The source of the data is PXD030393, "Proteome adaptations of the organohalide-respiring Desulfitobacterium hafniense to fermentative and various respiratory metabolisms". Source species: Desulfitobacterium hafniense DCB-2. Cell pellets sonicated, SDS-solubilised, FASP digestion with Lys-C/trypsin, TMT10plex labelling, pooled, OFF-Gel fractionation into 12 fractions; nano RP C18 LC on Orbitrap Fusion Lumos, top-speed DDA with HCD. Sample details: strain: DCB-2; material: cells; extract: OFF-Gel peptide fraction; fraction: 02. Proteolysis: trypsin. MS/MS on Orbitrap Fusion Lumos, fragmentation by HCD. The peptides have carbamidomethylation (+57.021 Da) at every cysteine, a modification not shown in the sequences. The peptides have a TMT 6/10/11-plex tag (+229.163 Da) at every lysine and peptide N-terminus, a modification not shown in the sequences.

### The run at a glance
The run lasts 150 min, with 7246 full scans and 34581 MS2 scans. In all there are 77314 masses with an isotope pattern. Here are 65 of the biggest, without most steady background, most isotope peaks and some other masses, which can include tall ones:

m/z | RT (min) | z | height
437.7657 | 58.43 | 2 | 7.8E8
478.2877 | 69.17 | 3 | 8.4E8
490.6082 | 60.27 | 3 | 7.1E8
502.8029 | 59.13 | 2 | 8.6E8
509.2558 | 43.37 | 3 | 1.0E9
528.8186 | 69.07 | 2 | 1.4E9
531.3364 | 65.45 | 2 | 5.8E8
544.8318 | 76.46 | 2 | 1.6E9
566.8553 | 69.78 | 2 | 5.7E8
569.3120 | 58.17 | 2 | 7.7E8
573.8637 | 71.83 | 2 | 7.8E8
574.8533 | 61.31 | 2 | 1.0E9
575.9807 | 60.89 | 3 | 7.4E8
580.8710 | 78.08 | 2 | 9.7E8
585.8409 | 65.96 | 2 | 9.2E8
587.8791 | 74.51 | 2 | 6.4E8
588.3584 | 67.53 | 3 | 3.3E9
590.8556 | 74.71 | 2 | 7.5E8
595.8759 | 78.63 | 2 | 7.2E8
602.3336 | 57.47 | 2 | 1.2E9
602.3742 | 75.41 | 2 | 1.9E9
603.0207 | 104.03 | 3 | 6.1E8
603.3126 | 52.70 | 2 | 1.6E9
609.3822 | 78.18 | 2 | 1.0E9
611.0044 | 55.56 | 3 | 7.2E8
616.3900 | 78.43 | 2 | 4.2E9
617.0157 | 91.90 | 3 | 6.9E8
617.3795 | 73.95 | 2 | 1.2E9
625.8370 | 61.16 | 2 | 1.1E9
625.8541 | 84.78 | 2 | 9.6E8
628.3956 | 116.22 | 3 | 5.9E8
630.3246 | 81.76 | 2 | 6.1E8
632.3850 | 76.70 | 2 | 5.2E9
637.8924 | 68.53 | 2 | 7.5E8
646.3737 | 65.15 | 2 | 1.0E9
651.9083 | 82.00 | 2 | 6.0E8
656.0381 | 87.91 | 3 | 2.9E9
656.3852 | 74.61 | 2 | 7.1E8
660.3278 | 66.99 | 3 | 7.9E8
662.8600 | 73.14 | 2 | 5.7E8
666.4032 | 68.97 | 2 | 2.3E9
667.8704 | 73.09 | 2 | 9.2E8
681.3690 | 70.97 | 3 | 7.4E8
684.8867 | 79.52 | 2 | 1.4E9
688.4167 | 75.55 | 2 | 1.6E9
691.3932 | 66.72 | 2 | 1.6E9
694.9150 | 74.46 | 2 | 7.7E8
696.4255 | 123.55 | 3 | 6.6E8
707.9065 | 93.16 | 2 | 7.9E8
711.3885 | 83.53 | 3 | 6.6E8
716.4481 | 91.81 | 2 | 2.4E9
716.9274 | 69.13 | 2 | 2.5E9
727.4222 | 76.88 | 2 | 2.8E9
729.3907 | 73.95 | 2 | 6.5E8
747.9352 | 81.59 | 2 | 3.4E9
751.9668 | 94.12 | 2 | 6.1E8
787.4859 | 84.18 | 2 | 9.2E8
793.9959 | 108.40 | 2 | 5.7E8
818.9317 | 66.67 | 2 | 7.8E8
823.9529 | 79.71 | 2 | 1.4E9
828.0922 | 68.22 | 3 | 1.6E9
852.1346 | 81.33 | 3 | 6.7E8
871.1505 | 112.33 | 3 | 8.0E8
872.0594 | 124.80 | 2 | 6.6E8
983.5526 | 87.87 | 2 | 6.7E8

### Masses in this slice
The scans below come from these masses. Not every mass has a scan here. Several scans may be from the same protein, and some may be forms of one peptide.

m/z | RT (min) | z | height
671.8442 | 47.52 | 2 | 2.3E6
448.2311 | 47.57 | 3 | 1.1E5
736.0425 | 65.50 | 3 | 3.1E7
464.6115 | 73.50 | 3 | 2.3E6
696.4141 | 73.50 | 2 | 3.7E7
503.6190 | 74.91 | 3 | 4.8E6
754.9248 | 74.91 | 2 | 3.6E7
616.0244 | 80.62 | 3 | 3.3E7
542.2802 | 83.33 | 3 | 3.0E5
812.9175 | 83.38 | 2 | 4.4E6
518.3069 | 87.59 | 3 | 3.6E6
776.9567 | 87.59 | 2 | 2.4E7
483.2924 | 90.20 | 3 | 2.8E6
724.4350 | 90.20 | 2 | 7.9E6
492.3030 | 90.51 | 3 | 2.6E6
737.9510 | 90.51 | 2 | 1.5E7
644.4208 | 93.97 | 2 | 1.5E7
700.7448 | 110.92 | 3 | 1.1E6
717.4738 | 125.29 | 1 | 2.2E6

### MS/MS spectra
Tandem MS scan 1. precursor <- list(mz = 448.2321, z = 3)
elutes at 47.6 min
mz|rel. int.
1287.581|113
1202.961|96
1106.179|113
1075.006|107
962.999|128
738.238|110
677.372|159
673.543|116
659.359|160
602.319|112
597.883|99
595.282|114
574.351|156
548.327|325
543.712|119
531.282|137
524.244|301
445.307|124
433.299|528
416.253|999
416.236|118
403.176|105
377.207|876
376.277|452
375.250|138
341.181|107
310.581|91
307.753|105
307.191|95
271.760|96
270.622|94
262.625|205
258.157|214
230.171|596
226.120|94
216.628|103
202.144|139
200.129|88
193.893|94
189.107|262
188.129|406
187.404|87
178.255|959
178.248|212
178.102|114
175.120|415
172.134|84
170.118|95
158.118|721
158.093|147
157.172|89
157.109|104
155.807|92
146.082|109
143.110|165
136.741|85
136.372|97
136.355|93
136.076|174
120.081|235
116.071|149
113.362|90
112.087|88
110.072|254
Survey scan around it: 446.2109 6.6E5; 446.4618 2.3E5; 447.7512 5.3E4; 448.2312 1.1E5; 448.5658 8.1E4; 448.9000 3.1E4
Peptide: M(ox)M(ox)AAEDGK [very strong, 99%]
Source protein: Methyltransferase type 11 (Dhaf_1942, B8FR67)
What each peak is:
230.171 whole tag
376.277 y1
377.207 b1
433.299 y2
524.244 b2
531.282 b3-CH4SO
548.327 y3
595.282 b3
602.319 b4-CH4SO
659.359 y4-H2O
677.372 y4

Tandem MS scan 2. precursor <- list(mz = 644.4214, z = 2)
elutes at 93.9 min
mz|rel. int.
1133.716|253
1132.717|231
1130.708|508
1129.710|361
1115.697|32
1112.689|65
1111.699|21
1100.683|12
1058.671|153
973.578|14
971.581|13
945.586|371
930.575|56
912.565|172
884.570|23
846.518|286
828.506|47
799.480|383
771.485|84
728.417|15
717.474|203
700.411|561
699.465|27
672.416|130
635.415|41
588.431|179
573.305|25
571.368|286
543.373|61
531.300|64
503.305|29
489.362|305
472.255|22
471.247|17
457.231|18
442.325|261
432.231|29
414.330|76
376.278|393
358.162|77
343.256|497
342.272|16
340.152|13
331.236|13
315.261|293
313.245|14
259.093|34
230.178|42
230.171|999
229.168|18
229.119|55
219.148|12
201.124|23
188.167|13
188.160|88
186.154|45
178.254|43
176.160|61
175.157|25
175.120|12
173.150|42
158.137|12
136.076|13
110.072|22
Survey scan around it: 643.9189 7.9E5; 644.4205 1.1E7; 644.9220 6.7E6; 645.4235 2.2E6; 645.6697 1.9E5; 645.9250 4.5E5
Peptide: LVEEVLK [very strong, 99%]
Source protein: ATP-dependent DNA helicase (Dhaf_1514, B8FP41)
What each peak is:
201.124 internal VE-CO
229.119 internal VE
230.171 whole tag
259.093 internal EE
315.261 a1
340.152 internal VEE-H2O
343.256 b1
358.162 internal VEE
376.278 y1
414.330 a2
442.325 b2
457.231 internal VEEV
471.247 internal EEVL
489.362 y2
543.373 a3
571.368 b3
588.431 y3
635.415 parent-H2O++
672.416 a4
699.465 y4-H2O
700.411 b4
717.474 y4
771.485 a5
799.480 b5
828.506 y5-H2O
846.518 y5
884.570 a6
912.565 b6
945.586 y6

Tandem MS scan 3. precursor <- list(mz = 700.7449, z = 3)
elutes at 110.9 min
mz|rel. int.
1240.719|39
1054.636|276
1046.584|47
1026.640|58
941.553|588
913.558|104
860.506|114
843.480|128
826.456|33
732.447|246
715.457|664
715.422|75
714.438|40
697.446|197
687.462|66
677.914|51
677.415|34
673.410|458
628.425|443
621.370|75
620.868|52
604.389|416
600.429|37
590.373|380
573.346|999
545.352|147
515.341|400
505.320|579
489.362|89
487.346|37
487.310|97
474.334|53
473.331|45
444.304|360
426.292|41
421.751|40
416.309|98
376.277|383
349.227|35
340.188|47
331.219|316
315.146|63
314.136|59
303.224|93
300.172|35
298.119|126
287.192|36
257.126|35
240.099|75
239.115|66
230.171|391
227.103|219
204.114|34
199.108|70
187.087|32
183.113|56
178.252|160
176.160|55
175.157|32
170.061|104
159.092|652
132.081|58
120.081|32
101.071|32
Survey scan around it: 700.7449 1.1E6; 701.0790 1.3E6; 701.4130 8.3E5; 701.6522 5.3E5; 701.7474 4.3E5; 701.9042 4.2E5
Peptide: TLALSPELWQQVEK [very strong, 99%]
Source protein: RNA polymerase sigma factor SigI (sigI, B8FZ04)
What each peak is:
101.071 Imm-Q
159.092 Imm-W
199.108 internal PE-CO
227.103 internal PE
230.171 whole tag
257.126 internal QQ
300.172 internal LW
303.224 a1
314.136 internal SPE
315.146 internal WQ
331.219 b1
340.188 internal PEL
376.277 y1
416.309 a2
421.751 y5-H2O++
426.292 b2-H2O
444.304 b2
487.310 y2-H2O
487.346 a3
505.320 y2
515.341 b3
600.429 a4
604.389 y3
628.425 b4
687.462 a5
697.446 b5-H2O
714.438 y4-H2O
715.422 y4-NH3
715.457 b5
732.447 y4
843.480 y5-NH3
860.506 y5
913.558 a7
941.553 b7
1026.640 a8
1046.584 y6
1054.636 b8
1240.719 b9

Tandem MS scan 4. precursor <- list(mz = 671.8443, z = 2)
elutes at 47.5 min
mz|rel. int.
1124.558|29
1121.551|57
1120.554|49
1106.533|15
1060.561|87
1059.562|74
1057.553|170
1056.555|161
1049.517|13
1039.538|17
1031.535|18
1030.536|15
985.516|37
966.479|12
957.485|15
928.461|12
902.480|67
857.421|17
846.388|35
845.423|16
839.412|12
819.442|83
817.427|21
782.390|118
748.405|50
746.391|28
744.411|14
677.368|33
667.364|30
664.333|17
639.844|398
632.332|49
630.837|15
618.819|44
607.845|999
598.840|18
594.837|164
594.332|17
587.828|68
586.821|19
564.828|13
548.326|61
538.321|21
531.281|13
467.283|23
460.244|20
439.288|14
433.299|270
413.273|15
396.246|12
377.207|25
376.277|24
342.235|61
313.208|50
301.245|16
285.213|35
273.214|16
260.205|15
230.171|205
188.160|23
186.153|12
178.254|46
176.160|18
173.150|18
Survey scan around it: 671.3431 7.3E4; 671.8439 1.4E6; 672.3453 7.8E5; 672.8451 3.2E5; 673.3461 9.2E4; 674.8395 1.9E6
Same neutral mass as scan 1, at another charge and at about the same time. Recurring here: that scan's b1, y1, y2, y3 and y4.
Peptide: M(ox)M(ox)AAEDGK [strong, 90%]
Source protein: Methyltransferase type 11 (Dhaf_1942, B8FR67)
What each peak is:
230.171 whole tag
376.277 y1
377.207 b1
433.299 y2
460.244 b2-CH4SO
531.281 b3-CH4SO
548.326 y3
639.844 parent-CH4SO++
677.368 y4
748.405 y5
819.442 y6
846.388 b6-CH4SO
902.480 y7-CH4SO
966.479 y7

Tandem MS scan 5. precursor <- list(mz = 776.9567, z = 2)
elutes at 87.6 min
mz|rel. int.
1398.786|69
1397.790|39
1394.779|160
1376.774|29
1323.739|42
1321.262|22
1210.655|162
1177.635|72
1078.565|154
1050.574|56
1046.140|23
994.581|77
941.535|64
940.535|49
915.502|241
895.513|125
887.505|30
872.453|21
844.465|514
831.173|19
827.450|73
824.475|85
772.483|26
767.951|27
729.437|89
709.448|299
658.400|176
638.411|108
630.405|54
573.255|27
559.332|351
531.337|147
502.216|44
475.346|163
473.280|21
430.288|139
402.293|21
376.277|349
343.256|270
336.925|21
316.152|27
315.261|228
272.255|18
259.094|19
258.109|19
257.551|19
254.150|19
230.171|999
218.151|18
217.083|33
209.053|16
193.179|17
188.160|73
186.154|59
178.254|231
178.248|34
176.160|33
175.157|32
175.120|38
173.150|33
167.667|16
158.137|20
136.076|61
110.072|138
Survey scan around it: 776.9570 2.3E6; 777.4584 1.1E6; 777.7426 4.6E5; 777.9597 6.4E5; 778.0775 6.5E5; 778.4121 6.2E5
Peptide: ISEVADAYVK [very strong, 99%]
Source protein: RNA binding S1 domain protein (Dhaf_0142, B8FZC7)
What each peak is:
136.076 Imm-Y
217.083 internal SE
230.171 whole tag
258.109 internal ADA
315.261 a1
316.152 internal SEV
343.256 b1
376.277 y1
402.293 a2
430.288 b2
475.346 y2
531.337 a3
559.332 b3
630.405 a4
638.411 y3
658.400 b4
709.448 y4
729.437 b5
767.951 parent-H2O++
824.475 y5
844.465 b6
887.505 a7
895.513 y6
915.502 b7
994.581 y7
1050.574 a8
1078.565 b8
1177.635 b9
1210.655 y9

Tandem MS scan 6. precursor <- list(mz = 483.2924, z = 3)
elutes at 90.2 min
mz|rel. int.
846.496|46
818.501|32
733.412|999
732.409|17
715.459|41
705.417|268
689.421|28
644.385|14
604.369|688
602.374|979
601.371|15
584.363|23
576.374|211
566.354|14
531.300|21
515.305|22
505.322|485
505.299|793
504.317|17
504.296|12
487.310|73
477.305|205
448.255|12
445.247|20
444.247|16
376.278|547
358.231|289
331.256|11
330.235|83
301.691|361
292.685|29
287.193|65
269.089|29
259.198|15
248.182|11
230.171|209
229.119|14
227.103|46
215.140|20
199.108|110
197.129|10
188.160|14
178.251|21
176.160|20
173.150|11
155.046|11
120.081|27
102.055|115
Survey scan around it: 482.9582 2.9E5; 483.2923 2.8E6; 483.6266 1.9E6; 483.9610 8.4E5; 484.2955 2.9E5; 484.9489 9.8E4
Peptide: GAFVELPEK [very strong, 99%]
Source protein: RNA binding S1 domain protein (Dhaf_0142, B8FZC7)
What each peak is:
102.055 Imm-E
120.081 Imm-F
199.108 internal PE-CO
227.103 internal PE
229.119 internal VE
230.171 whole tag
259.198 a1
287.193 b1
292.685 y3-H2O++
301.691 y3++
330.235 a2
358.231 b2
376.278 y1
477.305 a3
487.310 y2-H2O
505.299 b3
505.322 y2
576.374 a4
584.363 y3-H2O
602.374 y3
604.369 b4
705.417 a5
715.459 y4
733.412 b5
818.501 a6
846.496 b6

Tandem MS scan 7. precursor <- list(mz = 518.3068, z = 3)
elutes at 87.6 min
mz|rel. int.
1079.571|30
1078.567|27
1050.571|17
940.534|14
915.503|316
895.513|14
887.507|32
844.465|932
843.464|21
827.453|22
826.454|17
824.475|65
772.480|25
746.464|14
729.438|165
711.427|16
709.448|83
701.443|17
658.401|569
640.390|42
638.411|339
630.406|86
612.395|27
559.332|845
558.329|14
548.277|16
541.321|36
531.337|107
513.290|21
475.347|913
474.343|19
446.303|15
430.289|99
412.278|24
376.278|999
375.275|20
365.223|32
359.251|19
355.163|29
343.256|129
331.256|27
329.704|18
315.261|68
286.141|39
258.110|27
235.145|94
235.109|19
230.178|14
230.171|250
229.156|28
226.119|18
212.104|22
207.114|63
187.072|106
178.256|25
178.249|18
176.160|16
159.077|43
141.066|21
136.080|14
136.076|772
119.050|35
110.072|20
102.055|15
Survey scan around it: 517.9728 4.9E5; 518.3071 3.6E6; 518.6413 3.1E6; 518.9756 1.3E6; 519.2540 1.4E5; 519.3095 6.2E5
Same neutral mass as scan 5, at another charge and at about the same time. Recurring here: scan 5's b7, b8, y1, y2, y3, y4, y5 and y6.
Peptide: ISEVADAYVK [very strong, 99%]
Source protein: RNA binding S1 domain protein (Dhaf_0142, B8FZC7)
What each peak is:
102.055 Imm-E
136.076 Imm-Y
159.077 internal AD-CO
187.072 internal AD
207.114 internal AY-CO
230.171 whole tag
235.109 internal AY
258.110 internal ADA
286.141 internal VAD
315.261 a1
343.256 b1
359.251 y1-NH3
376.278 y1
412.278 b2-H2O
430.289 b2
475.347 y2
531.337 a3
541.321 b3-H2O
559.332 b3
630.406 a4
638.411 y3
640.390 b4-H2O
658.401 b4
701.443 a5
709.448 y4
711.427 b5-H2O
729.438 b5
824.475 y5
826.454 b6-H2O
844.465 b6
887.507 a7
895.513 y6
915.503 b7
1050.571 a8
1078.567 b8
1079.571 b8 isotope

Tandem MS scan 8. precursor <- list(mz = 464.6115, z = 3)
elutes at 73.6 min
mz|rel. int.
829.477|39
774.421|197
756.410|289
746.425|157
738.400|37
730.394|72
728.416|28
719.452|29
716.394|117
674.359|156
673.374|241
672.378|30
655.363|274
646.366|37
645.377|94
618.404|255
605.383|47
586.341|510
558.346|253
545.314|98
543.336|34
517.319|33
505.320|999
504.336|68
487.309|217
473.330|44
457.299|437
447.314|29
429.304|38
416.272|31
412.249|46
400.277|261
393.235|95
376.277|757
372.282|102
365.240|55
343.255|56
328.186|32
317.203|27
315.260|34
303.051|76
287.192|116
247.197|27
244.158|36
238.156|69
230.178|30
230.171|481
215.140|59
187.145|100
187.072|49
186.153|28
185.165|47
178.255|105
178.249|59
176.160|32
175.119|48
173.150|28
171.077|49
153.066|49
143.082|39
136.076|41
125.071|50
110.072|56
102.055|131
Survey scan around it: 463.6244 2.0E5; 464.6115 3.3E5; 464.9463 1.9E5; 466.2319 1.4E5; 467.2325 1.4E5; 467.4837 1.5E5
Peptide: GLGESTLEK [very strong, 99%]
Source protein: ATP-dependent DNA helicase (Dhaf_1514, B8FP41)
What each peak is:
102.055 Imm-E
187.072 internal GE
187.145 internal TL-CO
215.140 internal TL
230.171 whole tag
244.158 y2-H2O++
287.192 b1
372.282 a2
376.277 y1
400.277 b2
429.304 a3
457.299 b3
487.309 y2-H2O
505.320 y2
558.346 a4
586.341 b4
618.404 y3
645.377 a5
655.363 b5-H2O
673.374 b5
719.452 y4
746.425 a6
756.410 b6-H2O
774.421 b6

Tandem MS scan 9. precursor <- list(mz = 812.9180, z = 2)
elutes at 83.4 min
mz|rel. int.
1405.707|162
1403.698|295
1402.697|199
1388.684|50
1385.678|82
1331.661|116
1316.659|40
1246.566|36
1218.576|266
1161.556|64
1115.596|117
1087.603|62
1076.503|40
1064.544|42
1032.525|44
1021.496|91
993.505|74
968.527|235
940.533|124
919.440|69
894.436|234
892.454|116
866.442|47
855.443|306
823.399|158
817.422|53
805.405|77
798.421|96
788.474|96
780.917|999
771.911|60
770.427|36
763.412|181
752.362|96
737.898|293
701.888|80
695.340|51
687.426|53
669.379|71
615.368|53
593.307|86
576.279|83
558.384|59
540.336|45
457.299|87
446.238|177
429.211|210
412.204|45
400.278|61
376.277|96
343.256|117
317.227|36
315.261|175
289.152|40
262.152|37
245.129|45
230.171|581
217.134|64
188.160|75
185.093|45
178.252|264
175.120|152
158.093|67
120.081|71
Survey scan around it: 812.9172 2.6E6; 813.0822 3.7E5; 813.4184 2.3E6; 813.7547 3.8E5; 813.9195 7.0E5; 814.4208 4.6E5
Peptide: LGGM(ox)EEGIFPSSR [very strong, 99%]
Source protein: ATP-dependent DNA helicase (Dhaf_1514, B8FP41)
What each peak is:
120.081 Imm-F
158.093 y1-NH3
175.120 y1
230.171 whole tag
262.152 y2
315.261 a1
343.256 b1
400.278 b2
429.211 y4-NH3
446.238 y4
457.299 b3
540.336 b4-CH4SO
576.279 y5-NH3
593.307 y5
669.379 b5-CH4SO
763.412 y7
780.917 parent-CH4SO++
798.421 b6-CH4SO
855.443 b7-CH4SO
892.454 y8
919.440 b7
968.527 b8-CH4SO
1021.496 y9
1032.525 b8
1115.596 b9-CH4SO
1161.556 y11-CH4SO
1218.576 y12-CH4SO

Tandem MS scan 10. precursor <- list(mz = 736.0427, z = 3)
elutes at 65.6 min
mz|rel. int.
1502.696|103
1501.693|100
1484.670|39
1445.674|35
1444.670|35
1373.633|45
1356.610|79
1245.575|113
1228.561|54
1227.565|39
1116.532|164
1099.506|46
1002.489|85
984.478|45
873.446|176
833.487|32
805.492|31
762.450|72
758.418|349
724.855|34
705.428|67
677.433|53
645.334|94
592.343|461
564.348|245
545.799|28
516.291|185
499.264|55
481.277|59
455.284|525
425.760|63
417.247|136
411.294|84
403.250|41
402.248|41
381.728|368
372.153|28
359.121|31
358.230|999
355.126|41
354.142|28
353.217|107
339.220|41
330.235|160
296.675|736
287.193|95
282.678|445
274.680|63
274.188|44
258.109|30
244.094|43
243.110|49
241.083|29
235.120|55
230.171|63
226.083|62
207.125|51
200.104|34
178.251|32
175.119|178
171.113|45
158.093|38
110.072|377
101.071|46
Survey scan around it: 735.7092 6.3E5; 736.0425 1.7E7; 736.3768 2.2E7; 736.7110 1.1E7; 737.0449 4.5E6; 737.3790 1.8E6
Peptide: GAPHLGAQENEDLENQVR [very strong, 99%]
Source protein: Protein serine/threonine phosphatase (Dhaf_3847, B8FS75)
What each peak is:
101.071 Imm-Q
110.072 Imm-H
158.093 y1-NH3
171.113 internal LG
175.119 y1
200.104 internal AQ
207.125 internal PH-CO
226.083 internal EN-H2O
230.171 whole tag
235.120 internal PH
243.110 internal NQ
244.094 internal EN
258.109 internal QE
274.188 y2
287.193 b1
296.675 b4++
330.235 a2
353.217 b5++
354.142 internal QEN-H2O
358.230 b2
359.121 internal NED
372.153 internal QEN
381.728 b6++
402.248 y3
417.247 b7++
455.284 b3
481.277 b8++
499.264 y4-NH3
516.291 y4
545.799 b9++
564.348 a4
592.343 b4
645.334 y5
677.433 a5
705.428 b5
724.855 b12++
758.418 y6
762.450 b6
805.492 a7
833.487 b7
873.446 y7
984.478 y8-H2O
1002.489 y8
1099.506 y9-NH3
1116.532 y9
1227.565 y10-H2O
1228.561 y10-H2O isotope
1245.575 y10
1356.610 y11-NH3
1373.633 y11
1444.670 y12
1445.674 y12 isotope
1484.670 y13-NH3
1501.693 y13
1502.696 y13 isotope

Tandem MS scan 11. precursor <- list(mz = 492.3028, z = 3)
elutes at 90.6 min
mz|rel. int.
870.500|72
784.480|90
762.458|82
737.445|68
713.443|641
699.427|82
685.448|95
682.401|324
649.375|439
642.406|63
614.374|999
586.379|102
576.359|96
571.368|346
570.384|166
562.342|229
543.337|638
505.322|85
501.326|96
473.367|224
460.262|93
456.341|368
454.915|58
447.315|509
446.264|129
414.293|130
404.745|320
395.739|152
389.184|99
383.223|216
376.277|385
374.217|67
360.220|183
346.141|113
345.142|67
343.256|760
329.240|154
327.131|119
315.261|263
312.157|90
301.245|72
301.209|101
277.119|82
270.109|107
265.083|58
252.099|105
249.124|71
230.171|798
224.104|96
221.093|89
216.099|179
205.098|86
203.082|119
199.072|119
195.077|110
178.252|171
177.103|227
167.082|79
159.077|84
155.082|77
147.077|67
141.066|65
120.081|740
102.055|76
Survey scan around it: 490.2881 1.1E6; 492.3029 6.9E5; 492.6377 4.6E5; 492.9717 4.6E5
Peptide: AIEAVISDAK [very strong, 99%]
Source protein: ATP-dependent DNA helicase (Dhaf_1514, B8FP41)
What each peak is:
102.055 Imm-E
230.171 whole tag
301.209 b1
376.277 y1
414.293 b2
447.315 y2
543.337 b3
562.342 y3
586.379 a4
614.374 b4
649.375 y4
685.448 a5
713.443 b5
762.458 y5

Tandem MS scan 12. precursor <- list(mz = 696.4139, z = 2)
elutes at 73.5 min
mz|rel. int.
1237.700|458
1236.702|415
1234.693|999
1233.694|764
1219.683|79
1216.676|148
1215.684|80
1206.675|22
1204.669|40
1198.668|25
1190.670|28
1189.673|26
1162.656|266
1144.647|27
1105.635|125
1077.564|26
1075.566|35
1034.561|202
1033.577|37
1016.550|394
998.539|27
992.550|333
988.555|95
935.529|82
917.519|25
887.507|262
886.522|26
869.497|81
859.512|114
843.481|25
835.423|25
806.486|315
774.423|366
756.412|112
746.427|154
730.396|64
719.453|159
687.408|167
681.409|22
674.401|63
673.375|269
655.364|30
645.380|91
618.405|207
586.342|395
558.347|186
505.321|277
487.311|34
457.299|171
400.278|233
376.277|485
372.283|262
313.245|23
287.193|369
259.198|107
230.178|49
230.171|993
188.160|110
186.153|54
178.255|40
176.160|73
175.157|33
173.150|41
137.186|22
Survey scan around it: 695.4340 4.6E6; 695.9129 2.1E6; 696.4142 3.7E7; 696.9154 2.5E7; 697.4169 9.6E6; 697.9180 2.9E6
The same neutral mass as scan 8, at another charge and at about the same time. The peaks in common include that scan's b3, b4, b5, b6, y1, y2, y3 and y4.
Peptide: GLGESTLEK [very strong, 99%]
Source protein: ATP-dependent DNA helicase (Dhaf_1514, B8FP41)
What each peak is:
230.171 whole tag
259.198 a1
287.193 b1
372.283 a2
376.277 y1
400.278 b2
457.299 b3
487.311 y2-H2O
505.321 y2
558.347 a4
586.342 b4
618.405 y3
645.380 a5
655.364 b5-H2O
673.375 b5
687.408 parent-H2O++
719.453 y4
746.427 a6
756.412 b6-H2O
774.423 b6
806.486 y5
859.512 a7
869.497 b7-H2O
887.507 b7
917.519 y6-H2O
935.529 y6
988.555 a8
992.550 y7
998.539 b8-H2O
1016.550 b8
1105.635 y8

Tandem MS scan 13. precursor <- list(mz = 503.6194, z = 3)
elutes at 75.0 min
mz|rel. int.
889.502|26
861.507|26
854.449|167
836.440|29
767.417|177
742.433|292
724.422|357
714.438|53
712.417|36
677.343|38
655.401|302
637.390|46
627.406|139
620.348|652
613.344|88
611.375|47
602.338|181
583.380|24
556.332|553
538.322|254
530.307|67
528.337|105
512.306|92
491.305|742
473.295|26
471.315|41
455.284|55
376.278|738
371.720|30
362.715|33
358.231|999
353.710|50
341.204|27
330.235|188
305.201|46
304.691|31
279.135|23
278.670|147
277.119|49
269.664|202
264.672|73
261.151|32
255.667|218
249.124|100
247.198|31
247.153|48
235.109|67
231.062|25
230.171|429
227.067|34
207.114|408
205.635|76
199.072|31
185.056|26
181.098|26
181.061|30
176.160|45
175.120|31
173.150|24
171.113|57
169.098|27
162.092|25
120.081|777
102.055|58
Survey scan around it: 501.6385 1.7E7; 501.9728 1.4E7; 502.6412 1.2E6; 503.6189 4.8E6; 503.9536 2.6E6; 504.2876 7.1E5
Peptide: QPTVSFEDK [very strong, 99%]
Source protein: RNA binding S1 domain protein (Dhaf_0142, B8FZC7)
What each peak is:
102.055 Imm-E
120.081 Imm-F
207.114 internal SF-CO
230.171 whole tag
235.109 internal SF
249.124 internal FE-CO
277.119 internal FE
330.235 a1
358.231 b1
376.278 y1
455.284 b2
473.295 y2-H2O
491.305 y2
528.337 a3
538.322 b3-H2O
556.332 b3
602.338 y3-H2O
620.348 y3
627.406 a4
637.390 b4-H2O
655.401 b4
714.438 a5
724.422 b5-H2O
742.433 b5
767.417 y4
836.440 y5-H2O
854.449 y5
861.507 a6
889.502 b6

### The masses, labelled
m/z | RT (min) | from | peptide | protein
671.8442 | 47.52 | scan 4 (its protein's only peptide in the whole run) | M(ox)M(ox)AAEDGK | Methyltransferase type 11 (B8FR67) (rests on one peptide)
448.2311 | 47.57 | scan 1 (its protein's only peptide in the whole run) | M(ox)M(ox)AAEDGK | Methyltransferase type 11 (B8FR67) (rests on one peptide)
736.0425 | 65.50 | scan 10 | GAPHLGAQENEDLENQVR | Protein serine/threonine phosphatase (B8FS75)
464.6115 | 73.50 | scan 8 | GLGESTLEK | ATP-dependent DNA helicase (B8FP41)
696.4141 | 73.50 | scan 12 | GLGESTLEK | ATP-dependent DNA helicase (B8FP41)
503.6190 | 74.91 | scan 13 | QPTVSFEDK | RNA binding S1 domain protein (B8FZC7)
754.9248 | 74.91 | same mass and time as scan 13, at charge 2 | QPTVSFEDK | RNA binding S1 domain protein (B8FZC7)
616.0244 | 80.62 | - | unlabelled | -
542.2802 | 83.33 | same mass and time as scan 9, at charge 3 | LGGM(ox)EEGIFPSSR | ATP-dependent DNA helicase (B8FP41)
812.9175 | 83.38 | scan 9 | LGGM(ox)EEGIFPSSR | ATP-dependent DNA helicase (B8FP41)
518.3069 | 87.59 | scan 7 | ISEVADAYVK | RNA binding S1 domain protein (B8FZC7)
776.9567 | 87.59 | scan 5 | ISEVADAYVK | RNA binding S1 domain protein (B8FZC7)
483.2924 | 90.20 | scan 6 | GAFVELPEK | RNA binding S1 domain protein (B8FZC7)
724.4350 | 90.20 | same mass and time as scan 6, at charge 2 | GAFVELPEK | RNA binding S1 domain protein (B8FZC7)
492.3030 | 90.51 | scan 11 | AIEAVISDAK | ATP-dependent DNA helicase (B8FP41)
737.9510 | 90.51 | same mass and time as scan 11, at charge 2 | AIEAVISDAK | ATP-dependent DNA helicase (B8FP41)
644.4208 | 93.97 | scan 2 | LVEEVLK | ATP-dependent DNA helicase (B8FP41)
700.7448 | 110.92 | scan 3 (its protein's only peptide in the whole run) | TLALSPELWQQVEK | sigI (rests on one peptide)
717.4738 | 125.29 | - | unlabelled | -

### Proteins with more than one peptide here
- Scans 2, 8, 9, 11 and 12: 4 peptides of ATP-dependent DNA helicase (Dhaf_1514, B8FP41). These scans cover residues 138-147, 416-424, 480-486 and 584-596 of its 755 residues.
- Scans 5, 6, 7 and 13: 3 peptides of RNA binding S1 domain protein (Dhaf_0142, B8FZC7). These scans cover residues 20-28, 35-44 and 89-97 of its 128 residues.